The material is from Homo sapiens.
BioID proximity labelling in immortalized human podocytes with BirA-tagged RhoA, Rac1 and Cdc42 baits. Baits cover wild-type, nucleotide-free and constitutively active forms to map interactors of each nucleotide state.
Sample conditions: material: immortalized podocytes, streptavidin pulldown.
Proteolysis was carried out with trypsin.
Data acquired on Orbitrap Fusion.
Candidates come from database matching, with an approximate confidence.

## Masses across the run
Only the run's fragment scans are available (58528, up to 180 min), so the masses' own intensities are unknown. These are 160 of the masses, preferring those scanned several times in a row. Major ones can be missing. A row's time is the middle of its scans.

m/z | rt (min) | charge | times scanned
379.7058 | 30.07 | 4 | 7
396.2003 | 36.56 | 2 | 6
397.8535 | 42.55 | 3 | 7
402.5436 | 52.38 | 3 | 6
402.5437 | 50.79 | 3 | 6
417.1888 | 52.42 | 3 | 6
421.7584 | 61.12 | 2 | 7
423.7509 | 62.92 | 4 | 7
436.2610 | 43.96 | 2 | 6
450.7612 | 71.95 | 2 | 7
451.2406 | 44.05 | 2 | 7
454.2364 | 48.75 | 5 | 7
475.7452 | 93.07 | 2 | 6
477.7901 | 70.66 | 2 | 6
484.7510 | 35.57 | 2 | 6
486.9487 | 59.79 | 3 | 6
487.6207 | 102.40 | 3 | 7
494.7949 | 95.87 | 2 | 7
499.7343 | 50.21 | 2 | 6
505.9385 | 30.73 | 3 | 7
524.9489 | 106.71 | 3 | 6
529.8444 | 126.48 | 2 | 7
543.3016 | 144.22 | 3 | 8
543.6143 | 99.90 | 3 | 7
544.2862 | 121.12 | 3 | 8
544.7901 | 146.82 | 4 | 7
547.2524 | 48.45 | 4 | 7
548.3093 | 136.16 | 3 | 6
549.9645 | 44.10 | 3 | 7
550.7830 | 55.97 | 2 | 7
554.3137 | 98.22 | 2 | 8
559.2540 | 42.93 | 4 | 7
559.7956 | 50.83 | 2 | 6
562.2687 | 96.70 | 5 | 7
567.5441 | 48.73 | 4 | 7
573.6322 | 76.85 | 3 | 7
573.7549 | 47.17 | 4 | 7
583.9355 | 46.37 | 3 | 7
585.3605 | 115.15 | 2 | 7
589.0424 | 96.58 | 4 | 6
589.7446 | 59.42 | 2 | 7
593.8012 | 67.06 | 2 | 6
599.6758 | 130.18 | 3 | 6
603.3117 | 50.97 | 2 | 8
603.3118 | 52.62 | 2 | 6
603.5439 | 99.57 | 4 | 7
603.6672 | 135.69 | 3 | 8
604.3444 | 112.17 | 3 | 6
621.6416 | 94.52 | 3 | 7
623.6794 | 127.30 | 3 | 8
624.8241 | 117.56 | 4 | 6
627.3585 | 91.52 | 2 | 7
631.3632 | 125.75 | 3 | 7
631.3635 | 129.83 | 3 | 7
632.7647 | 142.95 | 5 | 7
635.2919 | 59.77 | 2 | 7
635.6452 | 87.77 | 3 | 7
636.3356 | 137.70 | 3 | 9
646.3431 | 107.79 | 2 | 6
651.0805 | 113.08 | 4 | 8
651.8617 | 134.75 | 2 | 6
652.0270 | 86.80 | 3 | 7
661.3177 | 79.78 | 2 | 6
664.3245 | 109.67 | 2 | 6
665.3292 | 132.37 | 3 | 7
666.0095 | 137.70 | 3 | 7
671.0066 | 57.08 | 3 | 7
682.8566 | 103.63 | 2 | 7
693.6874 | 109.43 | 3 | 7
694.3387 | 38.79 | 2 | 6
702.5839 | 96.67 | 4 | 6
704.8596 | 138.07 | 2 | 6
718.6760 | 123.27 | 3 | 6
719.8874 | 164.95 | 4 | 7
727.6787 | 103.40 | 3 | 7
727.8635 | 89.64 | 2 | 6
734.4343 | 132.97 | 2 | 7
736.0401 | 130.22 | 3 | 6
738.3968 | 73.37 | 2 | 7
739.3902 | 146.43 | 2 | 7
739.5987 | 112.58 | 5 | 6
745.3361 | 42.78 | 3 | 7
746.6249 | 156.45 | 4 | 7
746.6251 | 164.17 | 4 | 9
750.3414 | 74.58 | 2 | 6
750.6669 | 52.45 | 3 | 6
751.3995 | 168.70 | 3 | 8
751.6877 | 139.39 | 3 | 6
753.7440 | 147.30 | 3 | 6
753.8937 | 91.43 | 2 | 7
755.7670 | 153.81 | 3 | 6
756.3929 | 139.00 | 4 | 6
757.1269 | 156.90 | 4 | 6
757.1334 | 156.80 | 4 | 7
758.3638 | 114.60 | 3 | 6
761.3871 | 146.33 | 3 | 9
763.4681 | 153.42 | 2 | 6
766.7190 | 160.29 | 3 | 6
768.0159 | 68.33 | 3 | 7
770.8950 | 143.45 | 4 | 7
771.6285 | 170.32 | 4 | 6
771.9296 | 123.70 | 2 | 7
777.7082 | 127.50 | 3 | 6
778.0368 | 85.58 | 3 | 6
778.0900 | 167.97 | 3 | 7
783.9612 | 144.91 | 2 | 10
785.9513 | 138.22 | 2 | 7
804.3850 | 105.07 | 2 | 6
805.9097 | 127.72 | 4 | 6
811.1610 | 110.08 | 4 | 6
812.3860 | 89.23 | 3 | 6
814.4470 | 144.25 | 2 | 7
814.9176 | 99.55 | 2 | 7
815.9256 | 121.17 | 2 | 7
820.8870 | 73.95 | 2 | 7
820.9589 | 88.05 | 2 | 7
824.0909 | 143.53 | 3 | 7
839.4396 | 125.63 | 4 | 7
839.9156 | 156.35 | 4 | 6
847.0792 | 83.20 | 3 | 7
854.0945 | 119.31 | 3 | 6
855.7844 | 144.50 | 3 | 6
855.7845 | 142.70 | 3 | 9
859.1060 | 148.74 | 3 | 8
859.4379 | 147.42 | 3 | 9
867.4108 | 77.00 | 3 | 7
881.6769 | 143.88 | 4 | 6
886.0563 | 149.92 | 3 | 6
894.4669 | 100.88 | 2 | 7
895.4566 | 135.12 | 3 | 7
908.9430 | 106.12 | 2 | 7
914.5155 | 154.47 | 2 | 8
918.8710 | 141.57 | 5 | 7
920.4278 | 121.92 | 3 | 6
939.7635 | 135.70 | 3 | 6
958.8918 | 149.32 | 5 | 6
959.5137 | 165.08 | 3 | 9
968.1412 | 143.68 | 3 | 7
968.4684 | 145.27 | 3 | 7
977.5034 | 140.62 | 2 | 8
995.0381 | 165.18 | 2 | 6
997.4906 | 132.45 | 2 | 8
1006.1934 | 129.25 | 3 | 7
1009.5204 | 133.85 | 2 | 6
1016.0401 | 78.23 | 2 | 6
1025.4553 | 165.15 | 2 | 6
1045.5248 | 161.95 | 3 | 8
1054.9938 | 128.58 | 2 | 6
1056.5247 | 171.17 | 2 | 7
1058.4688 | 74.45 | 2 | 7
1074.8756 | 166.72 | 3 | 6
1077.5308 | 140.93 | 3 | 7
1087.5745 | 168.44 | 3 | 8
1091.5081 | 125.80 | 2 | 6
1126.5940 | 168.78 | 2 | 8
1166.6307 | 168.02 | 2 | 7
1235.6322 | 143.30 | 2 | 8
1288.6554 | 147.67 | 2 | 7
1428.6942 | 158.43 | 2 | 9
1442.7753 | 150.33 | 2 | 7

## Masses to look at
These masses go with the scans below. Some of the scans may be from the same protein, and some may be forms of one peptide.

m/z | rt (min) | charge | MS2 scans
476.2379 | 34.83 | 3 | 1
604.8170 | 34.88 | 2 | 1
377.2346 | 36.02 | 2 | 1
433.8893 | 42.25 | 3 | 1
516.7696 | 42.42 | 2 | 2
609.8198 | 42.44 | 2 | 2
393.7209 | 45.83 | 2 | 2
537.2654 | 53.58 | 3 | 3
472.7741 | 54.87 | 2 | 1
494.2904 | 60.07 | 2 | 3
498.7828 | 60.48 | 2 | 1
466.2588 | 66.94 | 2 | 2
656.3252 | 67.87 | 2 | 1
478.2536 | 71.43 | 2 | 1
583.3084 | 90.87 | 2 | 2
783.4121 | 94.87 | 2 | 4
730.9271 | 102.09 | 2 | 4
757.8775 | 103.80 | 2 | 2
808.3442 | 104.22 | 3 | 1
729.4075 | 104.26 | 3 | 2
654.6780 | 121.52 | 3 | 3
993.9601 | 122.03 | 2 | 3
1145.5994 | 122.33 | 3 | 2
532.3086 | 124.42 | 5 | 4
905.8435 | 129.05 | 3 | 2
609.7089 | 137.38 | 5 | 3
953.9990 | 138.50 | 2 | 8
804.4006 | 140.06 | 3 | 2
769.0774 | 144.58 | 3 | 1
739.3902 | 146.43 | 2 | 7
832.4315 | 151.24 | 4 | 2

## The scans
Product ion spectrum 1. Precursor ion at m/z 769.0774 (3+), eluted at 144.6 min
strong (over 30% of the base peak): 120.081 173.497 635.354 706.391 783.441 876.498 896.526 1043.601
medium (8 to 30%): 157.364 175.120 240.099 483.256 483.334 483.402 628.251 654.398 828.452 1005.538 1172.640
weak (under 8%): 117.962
Interpreted peaks: 175.120: y1, 635.354: y5, 706.391: y6, 876.498: y8, 1005.538: y9, 654.398: b6, 783.441: b7, 896.526: b8, 1043.601: b9, 1172.640: b10, 120.081: imm(F)
Top candidate: ELRAALELFEQEGLAPYLSR (prob. 99%)

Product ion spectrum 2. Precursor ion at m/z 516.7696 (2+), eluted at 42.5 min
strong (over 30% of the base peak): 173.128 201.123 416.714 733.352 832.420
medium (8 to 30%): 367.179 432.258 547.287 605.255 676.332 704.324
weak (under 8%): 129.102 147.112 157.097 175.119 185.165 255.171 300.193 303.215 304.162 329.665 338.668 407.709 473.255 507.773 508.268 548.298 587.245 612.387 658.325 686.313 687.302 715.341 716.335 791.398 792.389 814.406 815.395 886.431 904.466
Interpreted peaks: 147.112: y1, 303.215: y2, 432.258: y3, 547.287: y4, 676.332: y5, 338.668: y5²⁺, 733.352: y6, 367.179: y6²⁺, 832.420: y7, 416.714: y7²⁺, 473.255: y8²⁺, 201.123: b2, 300.193: b3, 886.431: b8, 129.102: y1-H2O, 329.665: y5-H2O²⁺, 715.341: y6-H2O, 814.406: y7-H2O, 815.395: y7-NH3, 407.709: y7-H2O²⁺, 173.128: a2, 157.097: int. VG
Top candidate: SLVGEDERK (prob. 99%)

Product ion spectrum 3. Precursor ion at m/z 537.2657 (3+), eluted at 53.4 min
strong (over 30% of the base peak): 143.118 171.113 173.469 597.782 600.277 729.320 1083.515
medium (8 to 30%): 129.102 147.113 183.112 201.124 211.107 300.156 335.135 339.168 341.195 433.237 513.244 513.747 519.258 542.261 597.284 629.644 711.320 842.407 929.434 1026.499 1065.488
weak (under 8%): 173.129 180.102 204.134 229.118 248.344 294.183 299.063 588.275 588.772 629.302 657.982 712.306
Interpreted peaks: 147.113: y1, 204.134: y2, 341.195: y3, 513.244: y5, 600.277: y6, 729.320: y7, 842.407: y8, 929.434: y9, 1026.499: y10, 513.747: y10²⁺, 1083.515: y11, 542.261: y11²⁺, 171.113: b2, 300.156: b3, 129.102: y1-H2O, 1065.488: y11-H2O, 597.284: y12-H2O²⁺, 597.782: y12-NH3²⁺, 143.118: a2, 173.129: int. SL-CO, 183.112: int. SL-H2O, 201.124: int. SL, 211.107: int. VE-H2O, 229.118: int. VE
Top candidate: AVEVQGPSLESGDHGK (prob. 99%)

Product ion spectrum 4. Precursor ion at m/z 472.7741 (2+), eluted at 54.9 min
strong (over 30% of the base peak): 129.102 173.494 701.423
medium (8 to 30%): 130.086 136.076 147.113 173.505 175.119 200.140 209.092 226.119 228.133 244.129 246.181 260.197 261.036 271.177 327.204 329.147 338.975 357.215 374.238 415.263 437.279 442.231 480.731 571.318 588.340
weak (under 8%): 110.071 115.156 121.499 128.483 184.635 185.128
Interpreted peaks: 147.113: y1, 260.197: y2, 374.238: y3, 588.340: y5, 701.423: y6, 415.263: y7²⁺, 244.129: b2, 357.215: b3, 571.318: b5, 129.102: y1-H2O, 130.086: y1-NH3, 226.119: b2-H2O, 327.204: int. VNI, 329.147: int. DVN, 442.231: int. LDVN
Top candidate: DKLDVNIK (prob. 99%)

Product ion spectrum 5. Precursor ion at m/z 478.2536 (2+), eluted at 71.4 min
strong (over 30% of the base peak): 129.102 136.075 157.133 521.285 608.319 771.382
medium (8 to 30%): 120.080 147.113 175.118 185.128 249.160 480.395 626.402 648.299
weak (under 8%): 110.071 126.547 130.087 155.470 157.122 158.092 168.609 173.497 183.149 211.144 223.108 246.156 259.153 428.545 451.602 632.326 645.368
Interpreted peaks: 175.118: y1, 246.156: y2, 521.285: y4, 608.319: y5, 771.382: y6, 185.128: b2, 158.092: y1-NH3, 157.133: a2, 120.080: imm(F), 136.075: imm(Y)
Top candidate: ALYSFQAR (prob. 99%)

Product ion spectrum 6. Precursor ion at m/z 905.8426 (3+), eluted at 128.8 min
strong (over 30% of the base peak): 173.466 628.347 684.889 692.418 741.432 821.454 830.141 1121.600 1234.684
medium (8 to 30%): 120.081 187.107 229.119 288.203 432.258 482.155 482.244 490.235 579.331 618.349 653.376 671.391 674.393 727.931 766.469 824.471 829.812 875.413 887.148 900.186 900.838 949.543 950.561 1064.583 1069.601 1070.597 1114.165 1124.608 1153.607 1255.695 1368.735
Interpreted peaks: 432.258: y4, 579.331: y5, 692.418: y6, 821.454: y7, 949.543: y8, 1064.583: y9, 1121.600: y10, 1234.684: y11, 674.393: y12²⁺, 829.812: y21³⁺, 229.119: b2, 490.235: b4, 1069.601: b9, 1255.695: b10, 628.347: b10²⁺, 684.889: b11²⁺, 741.432: b12²⁺, 900.186: prec-NH3³⁺, 120.081: imm(F), 830.141: y21³⁺ 13C, 1070.597: b9 13C
Top candidate: LDNFINRPVK[Carboxymethyl]LIIGDKEIFGISR (prob. 75%); alternatively anything else (prob. 25%)

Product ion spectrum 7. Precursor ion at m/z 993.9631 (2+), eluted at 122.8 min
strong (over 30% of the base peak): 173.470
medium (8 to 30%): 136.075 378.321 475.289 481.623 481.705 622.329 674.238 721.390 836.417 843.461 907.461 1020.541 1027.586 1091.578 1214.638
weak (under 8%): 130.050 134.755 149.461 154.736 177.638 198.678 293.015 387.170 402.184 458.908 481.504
Interpreted peaks: 475.289: y4, 622.329: y5, 721.390: y6, 836.417: y7, 907.461: y8, 1020.541: y9, 1091.578: y10, 843.461: y8-CH4SO, 1027.586: y10-CH4SO, 136.075: imm(Y)
Top candidate: EGTYDGSWALADVM[Oxidation]SQLK (prob. 90%)

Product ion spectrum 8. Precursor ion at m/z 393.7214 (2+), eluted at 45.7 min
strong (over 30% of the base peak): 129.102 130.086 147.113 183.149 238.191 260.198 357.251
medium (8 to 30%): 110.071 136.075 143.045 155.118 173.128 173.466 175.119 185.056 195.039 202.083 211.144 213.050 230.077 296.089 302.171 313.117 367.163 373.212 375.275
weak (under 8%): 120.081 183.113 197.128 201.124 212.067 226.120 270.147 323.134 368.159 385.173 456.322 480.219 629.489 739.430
Interpreted peaks: 147.113: y1, 260.198: y2, 357.251: y3, 456.322: y4, 230.077: b2, 129.102: y1-H2O, 130.086: y1-NH3, 212.067: b2-H2O, 213.050: b2-NH3, 313.117: b3-H2O, 202.083: a2, 173.128: int. TV-CO, 183.113: int. TV-H2O, 183.149: int. PL-CO, 197.128: int. VP, 201.124: int. TV, 211.144: int. PL
Top candidate: DNTVPLK (prob. 95%)

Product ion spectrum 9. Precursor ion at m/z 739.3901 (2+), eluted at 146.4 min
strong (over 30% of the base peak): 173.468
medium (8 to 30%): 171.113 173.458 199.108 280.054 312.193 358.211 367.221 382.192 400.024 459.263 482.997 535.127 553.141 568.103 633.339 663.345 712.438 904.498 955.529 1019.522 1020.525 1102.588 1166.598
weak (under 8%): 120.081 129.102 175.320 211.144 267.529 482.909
Interpreted peaks: 663.345: y5, 904.498: y7, 1019.522: y8, 1166.598: y9, 199.108: b2, 312.193: b3, 459.263: b4, 712.438: y6-CH4SO, 955.529: y8-CH4SO, 1102.588: y9-CH4SO, 171.113: a2, 120.081: imm(F), 1020.525: y8 13C
Top candidate: TPLFDQIIDM[Oxidation]LR (prob. 90%)

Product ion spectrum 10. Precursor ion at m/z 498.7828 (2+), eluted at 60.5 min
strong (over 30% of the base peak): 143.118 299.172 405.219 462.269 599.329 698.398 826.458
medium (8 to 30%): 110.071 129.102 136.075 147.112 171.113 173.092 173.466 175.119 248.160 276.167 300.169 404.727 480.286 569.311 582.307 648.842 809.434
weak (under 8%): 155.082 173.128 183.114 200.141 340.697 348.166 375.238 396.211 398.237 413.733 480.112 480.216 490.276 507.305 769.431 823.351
Interpreted peaks: 175.119: y1, 276.167: y2, 375.238: y3, 462.269: y4, 599.329: y5, 300.169: y5²⁺, 698.398: y6, 826.458: y7, 413.733: y7²⁺, 171.113: b2, 299.172: b3, 398.237: b4, 582.307: y5-NH3, 340.697: y6-H2O²⁺, 809.434: y7-NH3, 404.727: y7-H2O²⁺, 405.219: y7-NH3²⁺, 143.118: a2, 490.276: prec-NH3²⁺, 110.071: imm(H)
Top candidate: GIQVHSVTR (prob. 99%)

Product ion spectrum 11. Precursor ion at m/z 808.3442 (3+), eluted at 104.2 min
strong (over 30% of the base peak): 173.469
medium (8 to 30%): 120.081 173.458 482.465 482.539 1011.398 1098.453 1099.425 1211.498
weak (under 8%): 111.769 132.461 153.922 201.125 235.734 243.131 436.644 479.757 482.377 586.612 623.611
Interpreted peaks: 1011.398: y8, 1098.453: y9, 1211.498: y10, 201.125: a2, 120.081: imm(F)
Top candidate: EVFSSC[Carboxymethyl]SSEVVLSGDDEEYQR (prob. 60%); alternatively anything else (prob. 40%)

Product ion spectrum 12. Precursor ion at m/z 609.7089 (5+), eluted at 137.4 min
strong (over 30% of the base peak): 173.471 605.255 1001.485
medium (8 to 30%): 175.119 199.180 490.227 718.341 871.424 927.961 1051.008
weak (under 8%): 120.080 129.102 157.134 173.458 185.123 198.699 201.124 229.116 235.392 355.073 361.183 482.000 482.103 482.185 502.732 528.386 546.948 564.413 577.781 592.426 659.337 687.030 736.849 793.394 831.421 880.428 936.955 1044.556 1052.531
Interpreted peaks: 175.119: y1, 361.183: y3, 490.227: y4, 605.255: y5, 718.341: y6, 831.421: y7, 502.732: b8²⁺, 736.849: b12²⁺, 793.394: b13²⁺, 880.428: b15²⁺, 936.955: b16²⁺, 1001.485: b17²⁺, 1051.008: b18²⁺, 871.424: b15-H2O²⁺, 927.961: b16-H2O²⁺, 199.180: a2, 201.124: int. LS, 120.080: imm(F)
Top candidate: LIDHLHNC[Carboxymethyl]PSFHLSSIEVLILDEADR (prob. 99%)

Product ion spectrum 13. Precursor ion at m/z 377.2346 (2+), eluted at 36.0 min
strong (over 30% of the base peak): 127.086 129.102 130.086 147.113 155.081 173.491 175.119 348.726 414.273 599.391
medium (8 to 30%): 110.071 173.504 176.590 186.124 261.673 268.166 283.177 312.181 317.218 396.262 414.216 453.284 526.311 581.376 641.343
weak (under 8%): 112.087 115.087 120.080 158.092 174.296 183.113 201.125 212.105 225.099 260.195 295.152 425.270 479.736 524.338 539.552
Interpreted peaks: 147.113: y1, 260.195: y2, 317.218: y3, 414.273: y4, 599.391: y6, 348.726: y7²⁺, 155.081: b2, 212.105: b3, 129.102: y1-H2O, 130.086: y1-NH3, 396.262: y4-H2O, 127.086: a2, 186.124: int. GK, 268.166: int. PGL, 283.177: int. PGK
Top candidate: GPGKPGLK (prob. 99%)

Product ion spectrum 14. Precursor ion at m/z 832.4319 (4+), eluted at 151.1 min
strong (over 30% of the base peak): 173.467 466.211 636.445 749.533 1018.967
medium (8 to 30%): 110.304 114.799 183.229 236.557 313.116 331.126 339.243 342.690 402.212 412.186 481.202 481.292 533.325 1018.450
Interpreted peaks: 466.211: y4, 1018.450: y19²⁺, 331.126: b3, 533.325: b10²⁺, 402.212: y4-CH4SO, 313.116: b3-H2O, 412.186: b4-H2O, 636.445: int. PLKLIA
Top candidate: DNTVPLKLIALLANGEFHSGEQLGETLGM[Oxidation]SR (prob. 60%); alternatively anything else (prob. 40%)

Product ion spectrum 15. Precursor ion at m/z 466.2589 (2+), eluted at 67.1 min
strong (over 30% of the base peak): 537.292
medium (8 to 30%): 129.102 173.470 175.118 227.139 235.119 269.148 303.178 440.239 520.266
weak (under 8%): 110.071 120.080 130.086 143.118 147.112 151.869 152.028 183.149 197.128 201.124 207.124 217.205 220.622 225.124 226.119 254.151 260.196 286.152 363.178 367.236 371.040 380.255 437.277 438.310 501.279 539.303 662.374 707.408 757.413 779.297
Interpreted peaks: 175.118: y1, 303.178: y2, 440.239: y3, 537.292: y4, 269.148: y4²⁺, 707.408: y6, 225.124: b2, 757.413: b7, 286.152: y2-NH3, 520.266: y4-NH3, 197.128: a2, 254.151: a3, 207.124: int. PH-CO, 235.119: int. PH, 363.178: int. PHQ, 110.071: imm(H)
Top candidate: [Gln->pyro-Glu]-QLGLPHQR (prob. 99%)

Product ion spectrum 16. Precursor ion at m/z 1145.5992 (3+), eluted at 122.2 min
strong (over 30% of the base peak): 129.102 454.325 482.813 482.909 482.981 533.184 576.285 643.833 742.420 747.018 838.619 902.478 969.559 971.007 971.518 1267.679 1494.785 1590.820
Interpreted peaks: 742.420: y8, 969.559: y10, 1494.785: y15, 576.285: b5, 902.478: b8, 971.007: b19²⁺, 129.102: y1-H2O
Top candidate: KQGFDLNVPGGEIDASLKAPDVDVNIAGPDAALK (prob. 60%); alternatively anything else (prob. 40%)

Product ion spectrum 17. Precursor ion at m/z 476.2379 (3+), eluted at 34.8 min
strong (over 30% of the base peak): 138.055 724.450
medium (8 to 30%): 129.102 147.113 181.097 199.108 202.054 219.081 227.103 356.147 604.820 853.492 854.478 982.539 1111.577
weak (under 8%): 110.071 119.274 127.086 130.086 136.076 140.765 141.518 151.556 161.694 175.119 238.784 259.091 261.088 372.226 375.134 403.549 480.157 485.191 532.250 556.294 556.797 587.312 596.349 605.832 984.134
Interpreted peaks: 147.113: y1, 372.226: y4, 724.450: y7, 853.492: y8, 982.539: y9, 1111.577: y10, 556.294: y10²⁺, 604.820: y11²⁺, 403.549: y11³⁺, 219.081: b2, 129.102: y1-H2O, 130.086: y1-NH3, 356.147: int. PEE, 485.191: int. PEEE, 556.797: y10²⁺ 13C
Top candidate: AM[Oxidation]PEEEPVRGPAK (prob. 99%)

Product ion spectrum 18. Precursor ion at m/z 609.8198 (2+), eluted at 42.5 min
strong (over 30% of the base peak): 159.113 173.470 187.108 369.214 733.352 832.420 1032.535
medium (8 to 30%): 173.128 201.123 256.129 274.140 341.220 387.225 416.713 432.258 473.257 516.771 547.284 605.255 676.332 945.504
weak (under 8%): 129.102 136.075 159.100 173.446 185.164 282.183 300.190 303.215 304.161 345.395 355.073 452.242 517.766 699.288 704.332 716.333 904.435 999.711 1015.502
Against scan 2, this peptide measures about 186.10 Da heavier. Shared peaks include scan 2's y2, y3, y4, y5, y6, y7, y7²⁺ and y8²⁺. Shifted by that mass: scan 2's b2 to 387.225 (b4 here).
Interpreted peaks: 303.215: y2, 432.258: y3, 547.284: y4, 676.332: y5, 733.352: y6, 832.420: y7, 416.713: y7²⁺, 945.504: y8, 473.257: y8²⁺, 1032.535: y9, 516.771: y9²⁺, 187.108: b2, 274.140: b3, 387.225: b4, 129.102: y1-H2O, 1015.502: y9-NH3, 256.129: b3-H2O, 369.214: b4-H2O, 159.113: a2, 173.128: int. SL-CO, 201.123: int. SL, 282.183: int. VSL-H2O, 300.190: int. VSL
Top candidate: SVSLVGEDERK (prob. 99%)

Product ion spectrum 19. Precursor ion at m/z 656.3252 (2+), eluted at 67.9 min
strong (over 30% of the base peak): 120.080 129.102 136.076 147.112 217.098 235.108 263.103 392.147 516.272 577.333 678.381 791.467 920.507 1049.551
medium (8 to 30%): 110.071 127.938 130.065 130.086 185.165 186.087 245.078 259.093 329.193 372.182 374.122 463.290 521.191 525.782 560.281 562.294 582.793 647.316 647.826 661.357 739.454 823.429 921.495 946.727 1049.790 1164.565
Interpreted peaks: 147.112: y1, 463.290: y4, 577.333: y5, 678.381: y6, 791.467: y7, 920.507: y8, 1049.551: y9, 582.793: y10²⁺, 263.103: b2, 392.147: b3, 521.191: b4, 129.102: y1-H2O, 130.086: y1-NH3, 661.357: y6-NH3, 516.272: y9-H2O²⁺, 235.108: a2, 647.316: prec-H2O²⁺, 245.078: int. DE, 259.093: int. EE, 374.122: int. DEE, 120.080: imm(F)
Top candidate: FDEELTNTSKK (prob. 99%)

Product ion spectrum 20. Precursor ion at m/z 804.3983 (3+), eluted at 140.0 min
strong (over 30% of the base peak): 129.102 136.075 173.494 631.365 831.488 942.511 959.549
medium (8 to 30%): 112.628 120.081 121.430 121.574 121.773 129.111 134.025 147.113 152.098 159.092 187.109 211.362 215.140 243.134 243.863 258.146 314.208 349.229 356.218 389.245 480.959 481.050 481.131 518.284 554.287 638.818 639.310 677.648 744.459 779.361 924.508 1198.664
Interpreted peaks: 147.113: y1, 389.245: y3, 518.284: y4, 631.365: y5, 744.459: y6, 831.488: y7, 959.549: y8, 129.102: y1-H2O, 258.146: y2-H2O, 942.511: y8-NH3, 215.140: int. TL, 243.134: int. LE, 314.208: int. SIL, 356.218: int. ILE, 136.075: imm(Y), 159.092: imm(W)
Top candidate: LKWENTLENC[Carboxymethyl]YQSILELEK (prob. 90%)

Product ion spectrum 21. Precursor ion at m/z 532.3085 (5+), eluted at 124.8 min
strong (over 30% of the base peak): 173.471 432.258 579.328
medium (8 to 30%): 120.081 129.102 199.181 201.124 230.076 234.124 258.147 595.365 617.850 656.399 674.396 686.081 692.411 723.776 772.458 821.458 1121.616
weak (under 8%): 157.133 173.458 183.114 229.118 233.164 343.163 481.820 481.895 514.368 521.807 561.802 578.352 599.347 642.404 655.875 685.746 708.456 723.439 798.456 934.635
Interpreted peaks: 432.258: y4, 579.328: y5, 692.411: y6, 821.458: y7, 1121.616: y10, 617.850: y11²⁺, 674.396: y12²⁺, 685.746: y18³⁺, 723.439: y19³⁺, 772.458: y20³⁺, 229.118: b2, 343.163: b3, 599.347: b10²⁺, 655.875: b11²⁺, 201.124: a2, 230.076: int. DN, 258.147: int. KE, 120.081: imm(F), 686.081: y18³⁺ 13C, 723.776: y19³⁺ 13C
Top candidate: LDNFINRPVKLIIGDKEIFGISR (prob. 99%)

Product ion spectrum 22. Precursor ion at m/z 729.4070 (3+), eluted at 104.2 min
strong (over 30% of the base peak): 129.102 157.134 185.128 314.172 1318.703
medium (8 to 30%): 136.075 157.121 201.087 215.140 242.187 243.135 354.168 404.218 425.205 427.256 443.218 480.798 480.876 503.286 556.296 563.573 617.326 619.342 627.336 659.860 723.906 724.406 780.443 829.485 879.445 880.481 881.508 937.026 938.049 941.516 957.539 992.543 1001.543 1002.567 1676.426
Interpreted peaks: 404.218: y3, 503.286: y4, 617.326: y5, 829.485: y7, 957.539: y8, 1318.703: y11, 659.860: y11²⁺, 723.906: y12²⁺, 780.443: y13²⁺, 880.481: y15²⁺, 937.026: y16²⁺, 1001.543: y17²⁺, 185.128: b2, 314.172: b3, 427.256: b4, 556.296: b5, 627.336: b6, 129.102: y1-H2O, 992.543: y17-H2O²⁺, 157.134: a2, 201.087: int. EA, 215.140: int. IE-CO, 242.187: int. IK, 243.135: int. IE, 443.218: int. ELEA, 136.075: imm(Y), 724.406: y12²⁺ 13C
Top candidate: AIELEAIKPTYQVLNVQEK (prob. 99%)

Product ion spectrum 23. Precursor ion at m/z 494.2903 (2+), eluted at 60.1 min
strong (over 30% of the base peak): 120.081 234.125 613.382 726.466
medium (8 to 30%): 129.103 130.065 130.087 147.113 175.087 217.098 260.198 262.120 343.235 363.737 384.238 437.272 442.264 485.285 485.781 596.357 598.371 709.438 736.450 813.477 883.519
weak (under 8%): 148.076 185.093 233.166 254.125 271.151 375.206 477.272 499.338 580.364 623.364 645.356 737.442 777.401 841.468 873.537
Interpreted peaks: 147.113: y1, 343.235: y3, 499.338: y4, 613.382: y5, 726.466: y6, 363.737: y6²⁺, 873.537: y7, 437.272: y7²⁺, 262.120: b2, 375.206: b3, 645.356: b5, 841.468: b7, 129.103: y1-H2O, 130.087: y1-NH3, 596.357: y5-NH3, 709.438: y6-NH3, 234.125: a2, 813.477: a7, 485.285: prec-H2O²⁺, 485.781: prec-NH3²⁺, 271.151: int. NR, 384.238: int. INR, 120.081: imm(F)
Top candidate: NFINRPVK (prob. 99%)

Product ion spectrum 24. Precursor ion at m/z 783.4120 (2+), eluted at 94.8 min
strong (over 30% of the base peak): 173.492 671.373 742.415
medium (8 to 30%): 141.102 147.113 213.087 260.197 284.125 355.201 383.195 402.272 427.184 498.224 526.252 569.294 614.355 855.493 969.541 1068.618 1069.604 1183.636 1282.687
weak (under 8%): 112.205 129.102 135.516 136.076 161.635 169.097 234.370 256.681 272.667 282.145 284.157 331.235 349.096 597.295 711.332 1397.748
Interpreted peaks: 147.113: y1, 260.197: y2, 331.235: y3, 402.272: y4, 614.355: y6, 671.373: y7, 742.415: y8, 855.493: y9, 969.541: y10, 1068.618: y11, 1183.636: y12, 1282.687: y13, 1397.748: y14, 169.097: b2, 284.125: b3, 383.195: b4, 498.224: b5, 597.295: b6, 711.332: b7, 129.102: y1-H2O, 141.102: a2, 355.201: a4, 569.294: a6, 213.087: int. PD, 427.184: int. PDVD, 526.252: int. PDVDV
Top candidate: APDVDVNIAGPDAALK (prob. 99%)

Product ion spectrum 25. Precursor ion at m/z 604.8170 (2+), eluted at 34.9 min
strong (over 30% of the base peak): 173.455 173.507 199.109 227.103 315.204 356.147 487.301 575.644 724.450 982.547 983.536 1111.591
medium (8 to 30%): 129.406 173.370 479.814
Interpreted peaks: 315.204: y3, 724.450: y7, 227.103: b2, 356.147: b3, 199.109: a2
Top candidate: PEEEPVRGPAK (prob. 99%)

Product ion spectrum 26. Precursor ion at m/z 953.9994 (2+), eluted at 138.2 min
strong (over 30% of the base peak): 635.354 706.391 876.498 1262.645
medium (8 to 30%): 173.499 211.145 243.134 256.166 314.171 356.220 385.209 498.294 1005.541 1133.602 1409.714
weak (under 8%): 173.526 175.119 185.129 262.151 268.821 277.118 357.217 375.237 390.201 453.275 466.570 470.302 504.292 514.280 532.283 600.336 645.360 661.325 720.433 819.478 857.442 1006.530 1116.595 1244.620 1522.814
Relative to scan 1, this peptide measures about 398.23 Da lighter. The peaks in common include scan 1's y1, y5, y6, y8 and y9. Shifted by that mass: scan 1's b6 to 256.166 (b3 here), b7 to 385.209 (b4 here), b8 to 498.294 (b5 here), b9 to 645.360 (b6 here).
Interpreted peaks: 175.119: y1, 262.151: y2, 375.237: y3, 635.354: y5, 706.391: y6, 819.478: y7, 876.498: y8, 1005.541: y9, 1133.602: y10, 1262.645: y11, 1409.714: y12, 1522.814: y13, 256.166: b3, 385.209: b4, 498.294: b5, 645.360: b6, 1244.620: y11-H2O, 357.217: a4, 470.302: a5, 185.129: int. AL, 243.134: int. LE, 277.118: int. FE, 314.171: int. ALE, 356.220: int. LEL, 390.201: int. ELF
Top candidate: AALELFEQEGLAPYLSR (prob. 99%)

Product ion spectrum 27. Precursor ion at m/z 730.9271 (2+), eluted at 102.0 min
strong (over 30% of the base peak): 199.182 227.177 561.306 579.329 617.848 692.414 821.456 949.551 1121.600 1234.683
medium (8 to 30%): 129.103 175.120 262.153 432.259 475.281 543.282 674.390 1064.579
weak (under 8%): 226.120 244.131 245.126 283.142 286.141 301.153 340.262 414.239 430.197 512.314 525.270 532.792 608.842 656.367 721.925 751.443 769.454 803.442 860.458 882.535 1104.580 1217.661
Relative to scan 21, this peptide measures about 1196.67 Da lighter. Recurring here: scan 21's y4, y5, y6, y7, y10, y11²⁺ and y12²⁺.
Interpreted peaks: 175.120: y1, 262.153: y2, 432.259: y4, 579.329: y5, 692.414: y6, 821.456: y7, 949.551: y8, 475.281: y8²⁺, 1064.579: y9, 532.792: y9²⁺, 1121.600: y10, 561.306: y10²⁺, 1234.683: y11, 617.848: y11²⁺, 674.390: y12²⁺, 227.177: b2, 340.262: b3, 512.314: b5, 769.454: b7, 882.535: b8, 245.126: y2-NH3, 803.442: y7-H2O, 1104.580: y10-NH3, 1217.661: y11-NH3, 608.842: y11-H2O²⁺, 751.443: b7-H2O, 199.182: a2, 721.925: prec-H2O²⁺, 244.131: int. DK, 286.141: int. IGD, 301.153: int. GDK, 414.239: int. IGDK, 430.197: int. GDKE
Top candidate: LIIGDKEIFGISR (prob. 99%)

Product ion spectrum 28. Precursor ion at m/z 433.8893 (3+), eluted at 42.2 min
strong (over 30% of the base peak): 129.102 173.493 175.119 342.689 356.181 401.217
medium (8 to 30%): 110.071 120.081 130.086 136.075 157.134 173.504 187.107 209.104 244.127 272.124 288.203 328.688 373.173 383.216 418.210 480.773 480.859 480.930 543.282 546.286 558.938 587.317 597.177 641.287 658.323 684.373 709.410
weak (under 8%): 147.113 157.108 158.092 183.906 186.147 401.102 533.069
Interpreted peaks: 175.119: y1, 401.217: y3, 658.323: y5, 244.127: b2, 373.173: b3, 543.282: b5, 157.108: y1-H2O, 158.092: y1-NH3, 641.287: y5-NH3
Top candidate: GK[Carboxymethyl]EAVVQEPER (prob. 70%); alternatively anything else (prob. 30%)

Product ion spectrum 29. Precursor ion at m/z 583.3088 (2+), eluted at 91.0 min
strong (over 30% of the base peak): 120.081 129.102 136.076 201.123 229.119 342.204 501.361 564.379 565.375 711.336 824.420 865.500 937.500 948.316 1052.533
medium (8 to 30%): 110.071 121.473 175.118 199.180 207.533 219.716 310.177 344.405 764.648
Interpreted peaks: 310.177: y2, 711.336: y6, 824.420: y7, 937.500: y8, 1052.533: y9, 229.119: b2, 342.204: b3, 129.102: y1-H2O, 201.123: a2, 136.076: imm(Y)
Top candidate: LDLLEANSYK (prob. 99%)

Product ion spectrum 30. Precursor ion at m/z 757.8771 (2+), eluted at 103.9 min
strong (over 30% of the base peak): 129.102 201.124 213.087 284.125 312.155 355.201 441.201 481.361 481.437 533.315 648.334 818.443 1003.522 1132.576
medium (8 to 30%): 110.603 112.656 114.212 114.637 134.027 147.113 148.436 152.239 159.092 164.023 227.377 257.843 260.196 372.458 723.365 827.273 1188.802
Interpreted peaks: 147.113: y1, 260.196: y2, 533.315: y4, 648.334: y5, 818.443: y7, 1003.522: y9, 1132.576: y10, 284.125: b3, 129.102: y1-H2O, 312.155: int. PDV, 441.201: int. PDVE, 159.092: imm(W)
Top candidate: APDVEGQGLDWSLK (prob. 99%)

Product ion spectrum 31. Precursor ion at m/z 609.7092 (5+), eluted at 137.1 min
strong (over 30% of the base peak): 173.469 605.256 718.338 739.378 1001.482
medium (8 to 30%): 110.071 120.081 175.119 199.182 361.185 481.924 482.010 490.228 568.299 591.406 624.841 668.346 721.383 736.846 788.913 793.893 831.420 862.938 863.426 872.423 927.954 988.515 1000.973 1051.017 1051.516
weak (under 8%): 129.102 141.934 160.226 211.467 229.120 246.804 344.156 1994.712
Same precursor as scan 12 and at about the same time. Recurring here: scan 12's b17²⁺, b18²⁺, y1, y3, y4, y5, y6 and y7.
Interpreted peaks: 175.119: y1, 361.185: y3, 490.228: y4, 605.256: y5, 718.338: y6, 831.420: y7, 736.846: b12²⁺, 1001.482: b17²⁺, 1051.017: b18²⁺, 344.156: y3-NH3, 721.383: y13-H2O²⁺, 927.954: b16-H2O²⁺, 199.182: a2, 229.120: int. ID, 110.071: imm(H), 120.081: imm(F), 1051.516: b18²⁺ 13C
Top candidate: LIDHLHNC[Carboxymethyl]PSFHLSSIEVLILDEADR (prob. 90%)

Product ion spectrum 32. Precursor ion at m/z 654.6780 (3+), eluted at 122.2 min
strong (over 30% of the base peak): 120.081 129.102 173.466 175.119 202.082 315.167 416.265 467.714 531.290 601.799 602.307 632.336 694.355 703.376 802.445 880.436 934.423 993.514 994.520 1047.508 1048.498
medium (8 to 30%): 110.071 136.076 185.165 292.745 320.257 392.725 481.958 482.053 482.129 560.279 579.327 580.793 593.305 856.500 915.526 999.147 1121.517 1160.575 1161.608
Interpreted peaks: 175.119: y1, 416.265: y4, 531.290: y5, 632.336: y6, 703.376: y7, 802.445: y8, 915.526: y9, 934.423: b7, 467.714: b7²⁺, 1047.508: b8, 1160.575: b9, 580.793: b9²⁺, 392.725: y8-H2O²⁺, 120.081: imm(F)
Top candidate: FK[Carboxymethyl]DEQIDILVATDVAAR (prob. 65%); alternatively anything else (prob. 35%)

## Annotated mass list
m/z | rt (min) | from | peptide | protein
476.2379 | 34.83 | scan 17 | AM[Oxidation]PEEEPVRGPAK | DDX27
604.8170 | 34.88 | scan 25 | PEEEPVRGPAK | DDX27
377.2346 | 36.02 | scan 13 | GPGKPGLK | SMN1
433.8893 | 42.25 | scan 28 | GK[Carboxymethyl]EAVVQEPER (uncertain) | DDX27, if the peptide is right
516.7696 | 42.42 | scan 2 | SLVGEDERK | DDX27
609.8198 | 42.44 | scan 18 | SVSLVGEDERK | DDX27
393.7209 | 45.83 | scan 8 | DNTVPLK | birA of Escherichia coli, a contaminant
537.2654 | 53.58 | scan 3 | AVEVQGPSLESGDHGK | AHNAK
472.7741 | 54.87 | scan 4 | DKLDVNIK | SNAP29
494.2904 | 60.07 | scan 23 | NFINRPVK | birA of Escherichia coli, a contaminant
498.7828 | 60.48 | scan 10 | GIQVHSVTR | DDX27
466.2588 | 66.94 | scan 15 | [Gln->pyro-Glu]-QLGLPHQR | DDX27
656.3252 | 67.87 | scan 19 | FDEELTNTSKK | DDX27
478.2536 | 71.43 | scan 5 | ALYSFQAR | NOSTRIN
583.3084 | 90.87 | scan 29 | LDLLEANSYK | NOSTRIN
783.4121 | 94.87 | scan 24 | APDVDVNIAGPDAALK | AHNAK
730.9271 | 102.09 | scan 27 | LIIGDKEIFGISR | birA of Escherichia coli, a contaminant
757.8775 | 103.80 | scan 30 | APDVEGQGLDWSLK | AHNAK
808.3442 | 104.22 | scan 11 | EVFSSC[Carboxymethyl]SSEVVLSGDDEEYQR (uncertain) | AHNAK, if the peptide is right
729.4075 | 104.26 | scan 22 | AIELEAIKPTYQVLNVQEK | NOSTRIN
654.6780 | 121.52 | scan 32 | FK[Carboxymethyl]DEQIDILVATDVAAR (uncertain) | DDX27, if the peptide is right
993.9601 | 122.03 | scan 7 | EGTYDGSWALADVM[Oxidation]SQLK | DDX27
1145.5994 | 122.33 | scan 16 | KQGFDLNVPGGEIDASLKAPDVDVNIAGPDAALK (uncertain) | AHNAK, if the peptide is right
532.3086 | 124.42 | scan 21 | LDNFINRPVKLIIGDKEIFGISR | birA of Escherichia coli, a contaminant
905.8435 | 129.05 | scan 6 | LDNFINRPVK[Carboxymethyl]LIIGDKEIFGISR (uncertain) | birA of Escherichia coli, a contaminant, if the peptide is right
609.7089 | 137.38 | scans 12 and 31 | LIDHLHNC[Carboxymethyl]PSFHLSSIEVLILDEADR | DDX27
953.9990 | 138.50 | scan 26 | AALELFEQEGLAPYLSR | birA of Escherichia coli, a contaminant
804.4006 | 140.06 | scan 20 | LKWENTLENC[Carboxymethyl]YQSILELEK | NOSTRIN
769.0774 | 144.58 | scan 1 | ELRAALELFEQEGLAPYLSR | birA of Escherichia coli, a contaminant
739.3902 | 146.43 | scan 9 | TPLFDQIIDM[Oxidation]LR | ALDH18A1
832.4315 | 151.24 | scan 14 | DNTVPLKLIALLANGEFHSGEQLGETLGM[Oxidation]SR (uncertain) | birA of Escherichia coli, a contaminant, if the peptide is right

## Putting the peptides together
- Scans 1, 8, 21, 23, 26 and 27: 6 peptides of Bifunctional ligase/repressor BirA (birA, P06709, Escherichia coli), a common contaminant. These scans cover residues 3-9, 245-264 and 268-290 of its 321 residues. Scans 6 and 14 may belong here too.
- Scans 2, 7, 10, 12, 15, 17, 18, 19, 25 and 31: 9 peptides of Probable ATP-dependent RNA helicase DDX27 (DDX27, Q96GQ7). These scans cover residues 61-78, 271-279, 319-344, 532-542, 695-707, 717-727 and 743-750 of its 765 residues. Scans 28 and 32 may belong here too.
- Scans 3, 24 and 30: 3 peptides of Neuroblast differentiation-associated protein AHNAK (AHNAK, Q09666). These scans cover residues 288-303, 1112-1125 and 5057-5072 of its 5890 residues. Scans 11 and 16 may belong here too.
- Scans 5, 20, 22 and 29: 4 peptides of Nostrin (NOSTRIN, Q8IVI9). These scans cover residues 92-110, 199-217, 356-365 and 445-452 of its 506 residues.